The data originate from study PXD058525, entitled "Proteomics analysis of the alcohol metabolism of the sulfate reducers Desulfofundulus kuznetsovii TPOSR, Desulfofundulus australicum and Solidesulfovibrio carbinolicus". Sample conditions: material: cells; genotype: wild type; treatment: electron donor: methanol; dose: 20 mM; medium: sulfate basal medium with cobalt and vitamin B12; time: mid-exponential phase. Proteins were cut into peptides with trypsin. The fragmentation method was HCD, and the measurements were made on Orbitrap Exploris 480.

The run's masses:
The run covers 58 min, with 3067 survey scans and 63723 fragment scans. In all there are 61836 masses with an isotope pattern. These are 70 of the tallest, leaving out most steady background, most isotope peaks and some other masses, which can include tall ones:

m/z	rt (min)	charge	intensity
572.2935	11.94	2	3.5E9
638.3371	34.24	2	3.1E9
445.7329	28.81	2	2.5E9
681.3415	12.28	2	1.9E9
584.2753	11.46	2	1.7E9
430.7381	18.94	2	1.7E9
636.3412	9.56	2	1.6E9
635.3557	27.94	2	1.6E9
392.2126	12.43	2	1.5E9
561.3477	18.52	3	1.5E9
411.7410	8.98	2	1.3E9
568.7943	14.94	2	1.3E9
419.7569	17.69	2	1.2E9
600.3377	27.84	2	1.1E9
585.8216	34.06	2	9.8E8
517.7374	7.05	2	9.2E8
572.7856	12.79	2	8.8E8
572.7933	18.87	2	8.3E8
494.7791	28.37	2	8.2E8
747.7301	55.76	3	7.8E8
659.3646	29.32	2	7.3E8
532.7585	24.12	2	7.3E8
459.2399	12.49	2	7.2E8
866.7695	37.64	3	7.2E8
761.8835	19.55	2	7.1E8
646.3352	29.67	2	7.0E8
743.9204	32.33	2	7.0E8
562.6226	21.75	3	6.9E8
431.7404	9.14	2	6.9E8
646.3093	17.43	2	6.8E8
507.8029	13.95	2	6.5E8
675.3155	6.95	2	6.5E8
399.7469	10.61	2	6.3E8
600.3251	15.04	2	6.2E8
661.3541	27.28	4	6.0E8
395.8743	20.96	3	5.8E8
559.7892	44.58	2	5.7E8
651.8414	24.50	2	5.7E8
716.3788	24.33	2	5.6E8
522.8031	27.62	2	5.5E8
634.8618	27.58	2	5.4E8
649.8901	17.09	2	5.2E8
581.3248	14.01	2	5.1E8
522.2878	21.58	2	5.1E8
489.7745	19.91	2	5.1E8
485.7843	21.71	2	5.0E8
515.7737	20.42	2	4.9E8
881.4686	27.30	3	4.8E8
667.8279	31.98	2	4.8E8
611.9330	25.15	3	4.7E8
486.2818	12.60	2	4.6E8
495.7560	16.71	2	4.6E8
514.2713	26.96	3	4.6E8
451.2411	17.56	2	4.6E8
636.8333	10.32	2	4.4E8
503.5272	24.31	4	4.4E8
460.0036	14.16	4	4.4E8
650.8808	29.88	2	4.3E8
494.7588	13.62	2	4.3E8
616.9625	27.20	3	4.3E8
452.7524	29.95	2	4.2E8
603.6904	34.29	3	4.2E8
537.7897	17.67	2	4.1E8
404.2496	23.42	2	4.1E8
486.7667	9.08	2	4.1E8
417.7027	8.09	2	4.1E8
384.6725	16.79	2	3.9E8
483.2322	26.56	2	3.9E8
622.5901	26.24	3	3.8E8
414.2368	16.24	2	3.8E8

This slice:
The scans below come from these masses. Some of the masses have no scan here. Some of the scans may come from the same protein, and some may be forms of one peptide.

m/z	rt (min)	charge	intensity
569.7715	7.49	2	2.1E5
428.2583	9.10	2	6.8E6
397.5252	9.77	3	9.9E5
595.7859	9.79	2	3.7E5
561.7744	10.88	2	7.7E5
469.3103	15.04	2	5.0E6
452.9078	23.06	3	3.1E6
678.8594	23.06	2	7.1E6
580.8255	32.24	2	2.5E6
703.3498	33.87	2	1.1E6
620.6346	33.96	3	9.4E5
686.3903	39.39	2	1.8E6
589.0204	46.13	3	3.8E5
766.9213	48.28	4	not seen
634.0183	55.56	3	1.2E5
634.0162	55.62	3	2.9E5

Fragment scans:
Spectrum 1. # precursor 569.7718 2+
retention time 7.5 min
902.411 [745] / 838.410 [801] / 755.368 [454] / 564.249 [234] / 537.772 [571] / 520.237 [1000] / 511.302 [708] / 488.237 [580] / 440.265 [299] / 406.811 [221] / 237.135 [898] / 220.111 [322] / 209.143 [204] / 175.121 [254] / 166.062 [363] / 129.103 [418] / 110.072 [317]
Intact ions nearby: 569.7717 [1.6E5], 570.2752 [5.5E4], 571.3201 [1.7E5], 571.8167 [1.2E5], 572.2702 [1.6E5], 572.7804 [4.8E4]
Peaks accounted for: 520.237 y9^2 | 237.135 b2 | 838.410 y8-CH4SO | 902.411 y8 | 511.302 y5 | 488.237 y9-CH4SO^2 | 537.772 p-CH4SO^2 | 755.368 y7 | 110.072 imm H | 440.265 y4 | 175.121 y1 | 564.249 b5-CH4SO | 209.143 a2
Proposed peptides:
#1 VHM[Oxidation]EDAPPAR (confident)
Protein: Ribosomal protein L11 methyltransferase (prmA, A0A4P6HHA0, Solidesulfovibrio carbinolicus)

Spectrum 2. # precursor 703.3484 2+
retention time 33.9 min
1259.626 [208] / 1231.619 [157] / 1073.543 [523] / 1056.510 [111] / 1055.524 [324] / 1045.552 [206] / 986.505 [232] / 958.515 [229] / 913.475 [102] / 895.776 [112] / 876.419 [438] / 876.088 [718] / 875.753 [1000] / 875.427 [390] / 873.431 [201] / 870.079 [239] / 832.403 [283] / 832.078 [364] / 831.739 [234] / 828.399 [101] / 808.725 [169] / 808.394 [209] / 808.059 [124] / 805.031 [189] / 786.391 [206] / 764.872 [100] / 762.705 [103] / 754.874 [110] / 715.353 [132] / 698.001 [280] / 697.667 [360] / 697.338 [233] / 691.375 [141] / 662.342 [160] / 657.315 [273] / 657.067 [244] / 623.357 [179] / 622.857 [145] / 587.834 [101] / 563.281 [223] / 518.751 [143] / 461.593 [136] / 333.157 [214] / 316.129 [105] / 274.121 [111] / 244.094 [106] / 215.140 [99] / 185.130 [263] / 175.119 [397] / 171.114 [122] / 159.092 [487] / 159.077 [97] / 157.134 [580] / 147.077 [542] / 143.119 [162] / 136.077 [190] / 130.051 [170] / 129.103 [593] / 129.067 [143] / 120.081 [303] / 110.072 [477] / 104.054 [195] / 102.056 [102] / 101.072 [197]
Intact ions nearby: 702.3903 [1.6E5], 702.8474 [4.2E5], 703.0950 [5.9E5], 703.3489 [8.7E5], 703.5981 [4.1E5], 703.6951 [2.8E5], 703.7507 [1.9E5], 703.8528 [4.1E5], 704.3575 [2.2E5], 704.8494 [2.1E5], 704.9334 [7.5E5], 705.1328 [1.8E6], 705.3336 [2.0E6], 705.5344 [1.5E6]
Peaks accounted for: 147.077 y1 | 1073.543 b10 | 159.092 imm W | 1055.524 b10-H2O | 697.338 b6-H2O | 986.505 b9 | 958.515 a9 | 333.157 y2 | 1259.626 b11 | 786.391 b7 | 1045.552 a10 | 873.431 b8 | 101.072 imm Q | 130.051 y1-NH3 | 129.067 y1-H2O | 715.353 b6 | 1056.510 b10-NH3 | 316.129 y2-NH3 | 102.056 imm E
Proposed peptides:
#1 RVSGEWASLSWQ (confident)
Protein: Ribosomal protein L11 methyltransferase (prmA, A0A4P6HHA0, Solidesulfovibrio carbinolicus)

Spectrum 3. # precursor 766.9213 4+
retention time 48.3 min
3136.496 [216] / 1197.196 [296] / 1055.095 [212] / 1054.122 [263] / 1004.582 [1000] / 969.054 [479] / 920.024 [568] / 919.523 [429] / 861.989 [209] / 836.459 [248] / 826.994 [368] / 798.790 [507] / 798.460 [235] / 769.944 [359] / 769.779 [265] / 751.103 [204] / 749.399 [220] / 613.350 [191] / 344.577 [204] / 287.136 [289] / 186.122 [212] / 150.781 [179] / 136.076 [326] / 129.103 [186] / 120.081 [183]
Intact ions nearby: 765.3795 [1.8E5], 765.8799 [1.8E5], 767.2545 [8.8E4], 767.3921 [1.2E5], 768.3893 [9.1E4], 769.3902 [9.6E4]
Peaks accounted for: 1004.582 y21^2 | 920.024 y19^2 M+1 | 798.790 y26^3 M+1 | 969.054 y20^2 | 919.523 y19^2 | 769.944 y16^2 | 1197.196 y26^2 | 287.136 int(SGAA) | 1054.122 y22^2 | 798.460 y26^3 | 861.989 y18^2 | 613.350 y19^3
Proposed peptides:
#1 AGMDALLSGAAVAVDALGGLKDRPALTAAAAAR (possible)
Protein: Thiamine biosynthesis protein ThiF (C3Y92_01790, A0A4P6I5N4, Solidesulfovibrio carbinolicus), if the peptide is right

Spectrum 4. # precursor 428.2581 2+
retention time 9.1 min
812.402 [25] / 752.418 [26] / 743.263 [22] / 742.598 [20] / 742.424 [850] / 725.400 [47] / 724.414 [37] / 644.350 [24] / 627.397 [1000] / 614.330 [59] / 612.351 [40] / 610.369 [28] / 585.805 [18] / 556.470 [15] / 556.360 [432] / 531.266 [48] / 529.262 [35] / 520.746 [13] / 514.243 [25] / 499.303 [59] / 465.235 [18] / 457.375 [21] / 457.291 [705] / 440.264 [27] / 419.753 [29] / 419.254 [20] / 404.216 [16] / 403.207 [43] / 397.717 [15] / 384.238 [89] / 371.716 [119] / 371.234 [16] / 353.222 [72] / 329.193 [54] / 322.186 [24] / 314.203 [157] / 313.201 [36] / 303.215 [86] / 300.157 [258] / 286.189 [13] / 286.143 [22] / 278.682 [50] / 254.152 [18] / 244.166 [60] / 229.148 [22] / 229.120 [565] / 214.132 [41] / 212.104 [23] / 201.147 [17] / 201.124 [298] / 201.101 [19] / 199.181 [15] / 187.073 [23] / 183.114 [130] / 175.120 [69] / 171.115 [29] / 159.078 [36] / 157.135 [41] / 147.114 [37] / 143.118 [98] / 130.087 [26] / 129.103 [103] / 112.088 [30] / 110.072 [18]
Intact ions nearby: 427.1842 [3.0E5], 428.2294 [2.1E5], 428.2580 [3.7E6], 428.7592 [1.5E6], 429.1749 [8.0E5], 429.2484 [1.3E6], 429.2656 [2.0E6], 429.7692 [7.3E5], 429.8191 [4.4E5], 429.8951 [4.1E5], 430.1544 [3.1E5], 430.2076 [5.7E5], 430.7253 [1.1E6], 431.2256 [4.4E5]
Peaks accounted for: 627.397 y6 | 742.424 y7 | 457.291 y4 | 229.120 b2 | 556.360 y5 | 201.124 a2 | 300.157 b3 | 314.203 y6^2 | 371.716 y7^2 | 129.103 y1-H2O | 143.118 int(AV-CO) | 384.238 int(AVGR) | 244.166 y2 | 278.682 y5^2 | 725.400 y7-NH3 | 214.132 int(GR) | 612.351 b6 | 147.114 y1 | 724.414 y7-H2O | 159.078 int(DA-CO) | 313.201 int(VGR) | 112.088 imm R-NH3 | 171.115 int(AV) | 610.369 y6-NH3 | 440.264 y4-NH3 | 130.087 y1-NH3 | 187.073 int(DA) | 229.148 y4^2 | 286.143 int(DAV) | 419.254 p-H2O^2
Proposed peptides:
#1 LDAVGRPK (confident)
Protein: Thiamine biosynthesis protein ThiF (C3Y92_01790, A0A4P6I5N4, Solidesulfovibrio carbinolicus)

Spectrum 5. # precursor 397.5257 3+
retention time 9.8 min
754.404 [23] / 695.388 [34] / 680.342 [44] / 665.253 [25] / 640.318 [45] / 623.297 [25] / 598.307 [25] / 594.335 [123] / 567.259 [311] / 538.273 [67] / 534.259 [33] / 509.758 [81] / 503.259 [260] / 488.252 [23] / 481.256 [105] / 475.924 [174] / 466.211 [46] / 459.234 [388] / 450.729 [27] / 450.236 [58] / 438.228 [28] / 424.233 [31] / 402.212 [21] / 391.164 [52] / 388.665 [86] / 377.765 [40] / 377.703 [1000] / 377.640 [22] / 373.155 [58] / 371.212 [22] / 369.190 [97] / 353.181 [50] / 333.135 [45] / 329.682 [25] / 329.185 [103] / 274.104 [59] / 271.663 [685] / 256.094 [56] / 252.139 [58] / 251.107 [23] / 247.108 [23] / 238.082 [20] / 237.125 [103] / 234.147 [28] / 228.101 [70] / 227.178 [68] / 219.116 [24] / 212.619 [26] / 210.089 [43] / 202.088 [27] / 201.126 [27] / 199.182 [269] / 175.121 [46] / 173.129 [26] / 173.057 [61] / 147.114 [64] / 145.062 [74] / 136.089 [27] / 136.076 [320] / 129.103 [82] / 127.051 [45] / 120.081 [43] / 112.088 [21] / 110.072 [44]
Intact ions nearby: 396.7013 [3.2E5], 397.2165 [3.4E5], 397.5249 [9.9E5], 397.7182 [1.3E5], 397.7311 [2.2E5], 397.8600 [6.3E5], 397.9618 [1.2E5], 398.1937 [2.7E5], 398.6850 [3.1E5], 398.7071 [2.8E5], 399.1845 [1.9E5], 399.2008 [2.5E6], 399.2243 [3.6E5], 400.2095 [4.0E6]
Peaks accounted for: 377.703 y7^2 | 271.663 y5^2 | 459.234 y8^2 | 136.076 imm Y | 369.190 y7-NH3^2 | 509.758 y9^2 | 145.062 a2 | 538.273 y10^2 | 173.057 b2 | 274.104 b3 | 450.236 y8-H2O^2 | 256.094 b3-H2O | 175.121 y1 | 640.318 y6-NH3 | 450.729 y8-NH3^2 | 754.404 y7 | 112.088 imm R-NH3
Proposed peptides:
#1 DGTYPDGRPGR (confident)
Protein: Thiamine biosynthesis protein ThiF (C3Y92_01790, A0A4P6I5N4, Solidesulfovibrio carbinolicus)

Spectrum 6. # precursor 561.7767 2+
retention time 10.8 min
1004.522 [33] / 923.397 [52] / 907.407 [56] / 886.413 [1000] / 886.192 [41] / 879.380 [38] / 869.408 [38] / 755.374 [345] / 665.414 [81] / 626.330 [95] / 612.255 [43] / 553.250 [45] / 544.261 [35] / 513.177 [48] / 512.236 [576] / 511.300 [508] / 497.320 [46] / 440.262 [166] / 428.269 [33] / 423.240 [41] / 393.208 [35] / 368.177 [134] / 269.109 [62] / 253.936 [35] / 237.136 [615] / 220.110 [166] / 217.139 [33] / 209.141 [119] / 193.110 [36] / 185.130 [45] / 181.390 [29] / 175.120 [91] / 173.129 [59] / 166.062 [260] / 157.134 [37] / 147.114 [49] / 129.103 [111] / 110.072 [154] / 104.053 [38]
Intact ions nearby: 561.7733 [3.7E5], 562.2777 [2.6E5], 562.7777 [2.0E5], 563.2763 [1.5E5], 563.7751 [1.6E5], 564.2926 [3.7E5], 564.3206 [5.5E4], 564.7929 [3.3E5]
Compared with scan 1, the neutral mass is about 15.99 Da lighter. Shared peaks include that scan's b2, y1, y4, y5 and y7. Moved by the same mass, divided by the ion's charge: that scan's y8 to 886.413, y9^2 to 512.236.
Peaks accounted for: 886.413 y8 | 237.136 b2 | 512.236 y9^2 | 511.300 y5 | 755.374 y7 | 440.262 y4 | 110.072 imm H | 368.177 b3 | 209.141 a2 | 626.330 y6 | 175.120 y1 | 269.109 int(HM) | 513.177 int(HMED) | 612.255 b5 | 423.240 y4-NH3 | 104.053 imm M
Proposed peptides:
#1 VHMEDAPPAR (confident)
Protein: Ribosomal protein L11 methyltransferase (prmA, A0A4P6HHA0, Solidesulfovibrio carbinolicus)

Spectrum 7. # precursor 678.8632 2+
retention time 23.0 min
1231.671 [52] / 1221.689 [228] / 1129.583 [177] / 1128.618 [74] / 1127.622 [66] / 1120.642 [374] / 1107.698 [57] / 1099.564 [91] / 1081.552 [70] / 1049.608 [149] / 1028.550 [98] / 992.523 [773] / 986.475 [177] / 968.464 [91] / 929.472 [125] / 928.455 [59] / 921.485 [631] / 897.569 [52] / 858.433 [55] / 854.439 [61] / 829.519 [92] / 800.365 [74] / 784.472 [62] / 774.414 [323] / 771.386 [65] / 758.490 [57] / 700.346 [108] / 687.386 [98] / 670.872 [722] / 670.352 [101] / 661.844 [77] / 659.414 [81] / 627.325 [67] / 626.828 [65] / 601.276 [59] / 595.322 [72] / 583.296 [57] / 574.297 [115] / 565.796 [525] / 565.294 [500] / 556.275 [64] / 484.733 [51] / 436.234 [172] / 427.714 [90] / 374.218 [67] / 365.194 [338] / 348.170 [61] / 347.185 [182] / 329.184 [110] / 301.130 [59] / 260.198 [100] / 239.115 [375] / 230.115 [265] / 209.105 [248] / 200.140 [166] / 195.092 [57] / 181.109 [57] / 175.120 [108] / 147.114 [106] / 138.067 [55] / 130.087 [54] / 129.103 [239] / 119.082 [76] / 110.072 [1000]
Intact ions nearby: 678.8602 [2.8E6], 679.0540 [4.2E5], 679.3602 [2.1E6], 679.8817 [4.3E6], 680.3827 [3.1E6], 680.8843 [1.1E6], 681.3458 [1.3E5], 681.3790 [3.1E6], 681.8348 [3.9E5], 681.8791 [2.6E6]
Peaks accounted for: 110.072 imm H | 992.523 y9 | 921.485 y8 | 565.796 y10^2 M+1 | 565.294 y10^2 | 365.194 b3 | 774.414 y7 | 209.105 int(HA) | 347.185 b3-H2O | 1129.583 y10 | 436.234 b4 | 200.140 a2 | 574.297 y5 | 175.120 y1 | 670.352 p-NH3^2 | 687.386 y6 | 374.218 y3 | 348.170 b3-NH3 | 583.296 b5 | 181.109 int(HA-CO)
Proposed peptides:
#1 NLHAFSLAEQAR (confident)
Protein: Thiamine biosynthesis protein ThiF (C3Y92_01790, A0A4P6I5N4, Solidesulfovibrio carbinolicus)

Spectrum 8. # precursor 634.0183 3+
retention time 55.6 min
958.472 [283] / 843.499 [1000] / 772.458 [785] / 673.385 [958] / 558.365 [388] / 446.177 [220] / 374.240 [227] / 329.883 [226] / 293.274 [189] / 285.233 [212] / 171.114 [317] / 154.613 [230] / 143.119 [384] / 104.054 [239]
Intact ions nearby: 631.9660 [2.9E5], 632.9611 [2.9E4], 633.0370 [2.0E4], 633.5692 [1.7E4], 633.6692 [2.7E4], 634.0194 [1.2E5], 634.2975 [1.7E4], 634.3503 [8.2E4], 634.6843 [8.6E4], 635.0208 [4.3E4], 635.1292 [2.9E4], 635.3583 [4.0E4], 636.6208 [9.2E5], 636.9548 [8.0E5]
Peaks accounted for: 843.499 y9 | 673.385 y7 | 772.458 y8 | 558.365 y6 | 143.119 int(AV-CO) | 171.114 int(AV) | 958.472 b11 | 104.054 imm M | 374.240 y4 | 446.177 b5
Proposed peptides:
#1 AGMDALLSGAAVAVDALGGLK (probable)
Protein: Thiamine biosynthesis protein ThiF (C3Y92_01790, A0A4P6I5N4, Solidesulfovibrio carbinolicus)

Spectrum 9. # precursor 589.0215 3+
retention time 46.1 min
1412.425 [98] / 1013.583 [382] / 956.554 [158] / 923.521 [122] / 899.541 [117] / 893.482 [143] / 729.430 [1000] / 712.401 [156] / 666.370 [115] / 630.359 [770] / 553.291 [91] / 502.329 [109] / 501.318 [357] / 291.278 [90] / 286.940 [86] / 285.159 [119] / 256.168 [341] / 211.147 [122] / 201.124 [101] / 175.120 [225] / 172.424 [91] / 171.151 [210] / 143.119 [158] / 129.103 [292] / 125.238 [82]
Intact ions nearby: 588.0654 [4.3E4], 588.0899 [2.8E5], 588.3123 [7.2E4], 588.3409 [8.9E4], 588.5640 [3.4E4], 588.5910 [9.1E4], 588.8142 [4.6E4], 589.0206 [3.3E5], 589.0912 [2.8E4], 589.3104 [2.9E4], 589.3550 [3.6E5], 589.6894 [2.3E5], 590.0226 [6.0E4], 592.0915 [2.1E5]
Peaks accounted for: 729.430 y6 | 630.359 y5 | 1013.583 y10 | 501.318 y4 | 256.168 b3 | 175.120 y1 | 956.554 y9 | 712.401 y6-NH3 | 285.159 int(GLGG) | 899.541 y8
Proposed peptides:
#1 AALVGLGGLGGGIVENLVR (confident)
Protein: Thiamine biosynthesis protein ThiF (C3Y92_01790, A0A4P6I5N4, Solidesulfovibrio carbinolicus)

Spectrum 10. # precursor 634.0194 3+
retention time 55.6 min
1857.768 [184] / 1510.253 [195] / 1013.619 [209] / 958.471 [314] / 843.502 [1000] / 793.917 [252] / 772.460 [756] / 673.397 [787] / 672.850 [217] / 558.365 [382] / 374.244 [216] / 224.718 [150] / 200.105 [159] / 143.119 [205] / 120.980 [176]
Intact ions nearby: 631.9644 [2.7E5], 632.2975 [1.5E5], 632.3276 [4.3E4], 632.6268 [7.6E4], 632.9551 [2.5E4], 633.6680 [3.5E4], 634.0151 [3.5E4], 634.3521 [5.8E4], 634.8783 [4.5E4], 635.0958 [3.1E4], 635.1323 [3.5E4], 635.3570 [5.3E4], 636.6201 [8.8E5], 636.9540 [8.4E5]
The same precursor as scan 8 and at about the same time. Shared peaks include that scan's b11, y4, y6, y7, y8 and y9.
Peaks accounted for: 843.502 y9 | 673.397 y7 | 772.460 y8 | 558.365 y6 | 958.471 b11 | 374.244 y4 | 1013.619 y11 | 200.105 int(GAA)
Proposed peptides:
#1 AGMDALLSGAAVAVDALGGLK (probable)
Protein: Thiamine biosynthesis protein ThiF (C3Y92_01790, A0A4P6I5N4, Solidesulfovibrio carbinolicus)

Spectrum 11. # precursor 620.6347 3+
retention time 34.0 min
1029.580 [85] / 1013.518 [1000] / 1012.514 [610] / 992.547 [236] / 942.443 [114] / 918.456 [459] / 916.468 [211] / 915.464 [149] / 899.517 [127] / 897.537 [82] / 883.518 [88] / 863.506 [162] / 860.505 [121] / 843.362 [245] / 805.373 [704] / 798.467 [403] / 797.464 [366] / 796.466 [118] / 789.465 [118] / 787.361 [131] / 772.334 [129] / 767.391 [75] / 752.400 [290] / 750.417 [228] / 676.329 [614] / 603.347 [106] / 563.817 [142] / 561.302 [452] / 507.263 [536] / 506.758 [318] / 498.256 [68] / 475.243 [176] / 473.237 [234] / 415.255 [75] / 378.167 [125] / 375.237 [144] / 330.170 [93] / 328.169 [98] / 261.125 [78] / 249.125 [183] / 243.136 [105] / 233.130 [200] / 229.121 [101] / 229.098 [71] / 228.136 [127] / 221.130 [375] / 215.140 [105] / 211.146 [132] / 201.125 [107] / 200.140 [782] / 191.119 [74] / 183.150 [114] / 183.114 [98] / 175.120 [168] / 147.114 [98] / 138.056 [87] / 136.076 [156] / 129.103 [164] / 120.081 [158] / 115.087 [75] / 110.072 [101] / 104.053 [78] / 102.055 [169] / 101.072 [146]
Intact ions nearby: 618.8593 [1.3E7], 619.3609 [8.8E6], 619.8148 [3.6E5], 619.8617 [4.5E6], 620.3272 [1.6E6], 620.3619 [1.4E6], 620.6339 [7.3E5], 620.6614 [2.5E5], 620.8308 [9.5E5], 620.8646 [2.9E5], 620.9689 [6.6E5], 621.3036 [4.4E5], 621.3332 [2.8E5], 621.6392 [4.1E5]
Peaks accounted for: 805.373 y7 | 676.329 y6 | 918.456 y8 | 561.302 y5 | 843.362 b8 | 102.055 imm E | 175.120 y1 | 101.072 imm Q | 375.237 y3 | 787.361 y7-H2O | 772.334 b7 | 942.443 b9 | 330.170 int(ETV) | 115.087 a2
Proposed peptides:
#1 AAQGWEEAVLEDGETVR (confident)
Protein: Ribosomal protein L11 methyltransferase (prmA, A0A4P6HHA0, Solidesulfovibrio carbinolicus)

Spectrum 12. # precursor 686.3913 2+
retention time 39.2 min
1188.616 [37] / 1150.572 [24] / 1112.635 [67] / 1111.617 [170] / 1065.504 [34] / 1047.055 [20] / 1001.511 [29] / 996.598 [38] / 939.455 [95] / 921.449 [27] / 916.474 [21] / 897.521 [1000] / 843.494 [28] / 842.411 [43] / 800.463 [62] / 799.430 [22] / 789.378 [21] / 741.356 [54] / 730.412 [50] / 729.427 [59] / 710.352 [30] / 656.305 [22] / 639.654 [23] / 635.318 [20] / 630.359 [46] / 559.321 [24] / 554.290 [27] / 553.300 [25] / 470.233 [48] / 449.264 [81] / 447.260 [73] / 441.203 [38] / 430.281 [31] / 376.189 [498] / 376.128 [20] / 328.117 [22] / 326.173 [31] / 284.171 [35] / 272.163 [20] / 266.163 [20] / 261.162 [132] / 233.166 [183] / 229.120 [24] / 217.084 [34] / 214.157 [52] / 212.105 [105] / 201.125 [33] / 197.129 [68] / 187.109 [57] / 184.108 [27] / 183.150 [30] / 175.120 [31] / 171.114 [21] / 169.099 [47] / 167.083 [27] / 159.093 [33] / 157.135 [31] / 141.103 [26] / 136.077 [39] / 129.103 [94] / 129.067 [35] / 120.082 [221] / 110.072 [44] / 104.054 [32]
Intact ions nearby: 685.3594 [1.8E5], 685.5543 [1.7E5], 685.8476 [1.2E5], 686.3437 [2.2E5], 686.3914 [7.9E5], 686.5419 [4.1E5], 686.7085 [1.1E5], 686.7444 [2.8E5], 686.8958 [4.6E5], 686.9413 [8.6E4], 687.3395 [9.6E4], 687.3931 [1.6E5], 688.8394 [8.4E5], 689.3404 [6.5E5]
Peaks accounted for: 897.521 y9 | 376.189 b3 | 120.082 imm F | 233.166 a2 | 1111.617 y11 | 261.162 b2 | 449.264 y9^2 | 197.129 int(VP) | 800.463 y8 | 729.427 y7 | 169.099 int(PA) | 630.359 y6 | 996.598 y10 | 201.125 int(LD-CO) | 430.281 y4 | 175.120 y1 | 141.103 int(PA-CO) | 229.120 int(LD) | 559.321 y5 | 171.114 int(AV)
Proposed peptides:
#1 FLDVPAVAELAAR (confident)
Protein: Thiamine biosynthesis protein ThiF (C3Y92_01790, A0A4P6I5N4, Solidesulfovibrio carbinolicus)
Another precursor seems to contribute: LASEELAELLER (2+, m/z 686.87): 272.163 b3 | 730.412 y6 | 843.494 y7 | 1188.616 y10

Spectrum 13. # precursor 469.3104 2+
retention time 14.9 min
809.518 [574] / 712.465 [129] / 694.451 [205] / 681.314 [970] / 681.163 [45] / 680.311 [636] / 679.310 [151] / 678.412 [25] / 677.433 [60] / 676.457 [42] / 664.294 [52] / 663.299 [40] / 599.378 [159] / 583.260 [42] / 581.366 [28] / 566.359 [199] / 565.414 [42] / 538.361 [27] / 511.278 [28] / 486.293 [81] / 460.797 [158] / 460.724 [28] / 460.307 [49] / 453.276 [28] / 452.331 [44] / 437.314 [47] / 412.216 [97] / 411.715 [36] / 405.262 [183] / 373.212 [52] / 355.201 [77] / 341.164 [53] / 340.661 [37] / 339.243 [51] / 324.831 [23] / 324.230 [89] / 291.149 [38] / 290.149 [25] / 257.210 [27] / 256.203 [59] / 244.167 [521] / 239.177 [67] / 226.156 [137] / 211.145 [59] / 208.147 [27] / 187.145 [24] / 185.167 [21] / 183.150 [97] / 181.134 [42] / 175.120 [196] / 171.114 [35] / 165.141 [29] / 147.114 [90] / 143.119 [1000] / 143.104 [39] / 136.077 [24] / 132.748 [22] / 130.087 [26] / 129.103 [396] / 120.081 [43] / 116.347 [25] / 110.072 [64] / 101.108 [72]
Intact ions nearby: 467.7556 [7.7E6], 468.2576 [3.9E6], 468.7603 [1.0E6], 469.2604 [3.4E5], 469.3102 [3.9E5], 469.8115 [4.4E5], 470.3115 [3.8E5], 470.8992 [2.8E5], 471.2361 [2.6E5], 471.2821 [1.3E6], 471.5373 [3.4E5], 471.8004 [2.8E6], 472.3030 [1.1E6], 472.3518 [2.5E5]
Peaks accounted for: 809.518 y7 | 244.167 y2 | 129.103 y1-H2O | 694.451 b6 | 566.359 int(PILIE) | 405.262 y7^2 | 599.378 y5 | 460.797 p-NH3^2 | 226.156 b2 | 712.465 y6 | 147.114 y1 | 324.230 int(PIL) | 486.293 y4 | 355.201 y3-H2O | 101.108 a1 | 677.433 b6-NH3 | 373.212 y3 | 339.243 b3 | 460.307 p-H2O^2 | 437.314 int(PILI) | 452.331 b4 | 565.414 b5 | 581.366 y5-H2O | 453.276 int(LIEP) | 208.147 b2-H2O | 130.087 y1-NH3
Proposed peptides:
#1 KPILIEPK (confident)
Protein: Ribosomal protein L11 methyltransferase (prmA, A0A4P6HHA0, Solidesulfovibrio carbinolicus)

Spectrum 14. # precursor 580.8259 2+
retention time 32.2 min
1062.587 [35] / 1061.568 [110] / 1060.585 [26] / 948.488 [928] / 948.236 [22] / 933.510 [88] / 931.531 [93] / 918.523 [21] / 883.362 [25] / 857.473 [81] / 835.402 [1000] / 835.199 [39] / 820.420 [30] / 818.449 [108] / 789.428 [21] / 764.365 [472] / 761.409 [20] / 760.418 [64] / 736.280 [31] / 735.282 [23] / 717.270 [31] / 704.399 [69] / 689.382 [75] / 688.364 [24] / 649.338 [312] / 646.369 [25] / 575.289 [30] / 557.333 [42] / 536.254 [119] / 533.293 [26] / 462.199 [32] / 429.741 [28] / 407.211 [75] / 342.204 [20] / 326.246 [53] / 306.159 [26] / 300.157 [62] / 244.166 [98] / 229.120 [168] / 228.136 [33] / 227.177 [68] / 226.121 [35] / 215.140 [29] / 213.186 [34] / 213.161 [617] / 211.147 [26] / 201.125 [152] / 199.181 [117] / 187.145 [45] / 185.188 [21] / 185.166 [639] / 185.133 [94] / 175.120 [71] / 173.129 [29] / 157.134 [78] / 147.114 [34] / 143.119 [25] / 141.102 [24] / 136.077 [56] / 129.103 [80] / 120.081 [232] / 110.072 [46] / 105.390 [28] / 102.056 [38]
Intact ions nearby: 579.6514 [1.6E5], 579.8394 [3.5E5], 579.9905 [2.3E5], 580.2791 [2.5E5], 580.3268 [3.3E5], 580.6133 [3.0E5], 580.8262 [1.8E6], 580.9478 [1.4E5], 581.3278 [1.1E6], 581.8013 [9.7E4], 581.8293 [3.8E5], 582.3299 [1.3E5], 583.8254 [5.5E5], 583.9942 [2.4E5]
Peaks accounted for: 835.402 y7 | 948.488 y8 | 185.166 a2 | 213.161 b2 | 764.365 y6 | 649.338 y5 | 229.120 int(DL) | 201.125 int(DL-CO) | 536.254 y4 | 199.181 int(LI-CO) | 1061.568 y9 | 407.211 y3 | 175.120 y1 | 227.177 int(LI) | 300.157 int(IAD) | 326.246 b3 | 102.056 imm E | 306.159 y2
Proposed peptides:
#1 VLIADLETMR (confident)
Protein: Thiamine biosynthesis protein ThiF (C3Y92_01790, A0A4P6I5N4, Solidesulfovibrio carbinolicus)
Another precursor seems to contribute: HM[Oxidation]ESSFFPAGVIMNR (3+, m/z 580.28): 533.293 y4 | 689.382 y6 | 735.282 b6 | 760.418 y7 | 857.473 y8

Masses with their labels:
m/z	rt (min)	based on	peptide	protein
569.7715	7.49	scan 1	VHM[Oxidation]EDAPPAR	prmA
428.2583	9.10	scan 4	LDAVGRPK	Thiamine biosynthesis protein ThiF (A0A4P6I5N4)
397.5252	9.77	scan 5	DGTYPDGRPGR	Thiamine biosynthesis protein ThiF (A0A4P6I5N4)
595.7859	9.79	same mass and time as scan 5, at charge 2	DGTYPDGRPGR	Thiamine biosynthesis protein ThiF (A0A4P6I5N4)
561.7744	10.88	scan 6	VHMEDAPPAR	prmA
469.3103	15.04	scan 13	KPILIEPK	prmA
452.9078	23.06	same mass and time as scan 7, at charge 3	NLHAFSLAEQAR	Thiamine biosynthesis protein ThiF (A0A4P6I5N4)
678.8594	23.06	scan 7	NLHAFSLAEQAR	Thiamine biosynthesis protein ThiF (A0A4P6I5N4)
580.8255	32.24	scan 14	VLIADLETMR	Thiamine biosynthesis protein ThiF (A0A4P6I5N4)
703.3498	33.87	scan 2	RVSGEWASLSWQ	prmA
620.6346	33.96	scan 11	AAQGWEEAVLEDGETVR	prmA
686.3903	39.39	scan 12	FLDVPAVAELAAR	Thiamine biosynthesis protein ThiF (A0A4P6I5N4)
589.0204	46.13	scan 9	AALVGLGGLGGGIVENLVR	Thiamine biosynthesis protein ThiF (A0A4P6I5N4)
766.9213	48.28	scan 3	AGMDALLSGAAVAVDALGGLKDRPALTAAAAAR (uncertain)	Thiamine biosynthesis protein ThiF (A0A4P6I5N4), if the peptide is right
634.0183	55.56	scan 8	AGMDALLSGAAVAVDALGGLK	Thiamine biosynthesis protein ThiF (A0A4P6I5N4)
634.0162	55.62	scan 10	AGMDALLSGAAVAVDALGGLK	Thiamine biosynthesis protein ThiF (A0A4P6I5N4)

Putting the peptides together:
- Scans 1, 2, 6, 11 and 13: 4 peptides of Ribosomal protein L11 methyltransferase (prmA, A0A4P6HHA0, Solidesulfovibrio carbinolicus). These scans cover residues 29-45, 48-57, 115-122 and 275-286 of its 286 residues.
- Scans 4, 5, 7, 8, 9, 10, 12 and 14: 7 peptides of Thiamine biosynthesis protein ThiF (C3Y92_01790, A0A4P6I5N4, Solidesulfovibrio carbinolicus). These scans cover residues 21-44, 69-80, 86-104, 131-138, 165-185 and 273-282 of its 288 residues. Scan 3 may belong here too.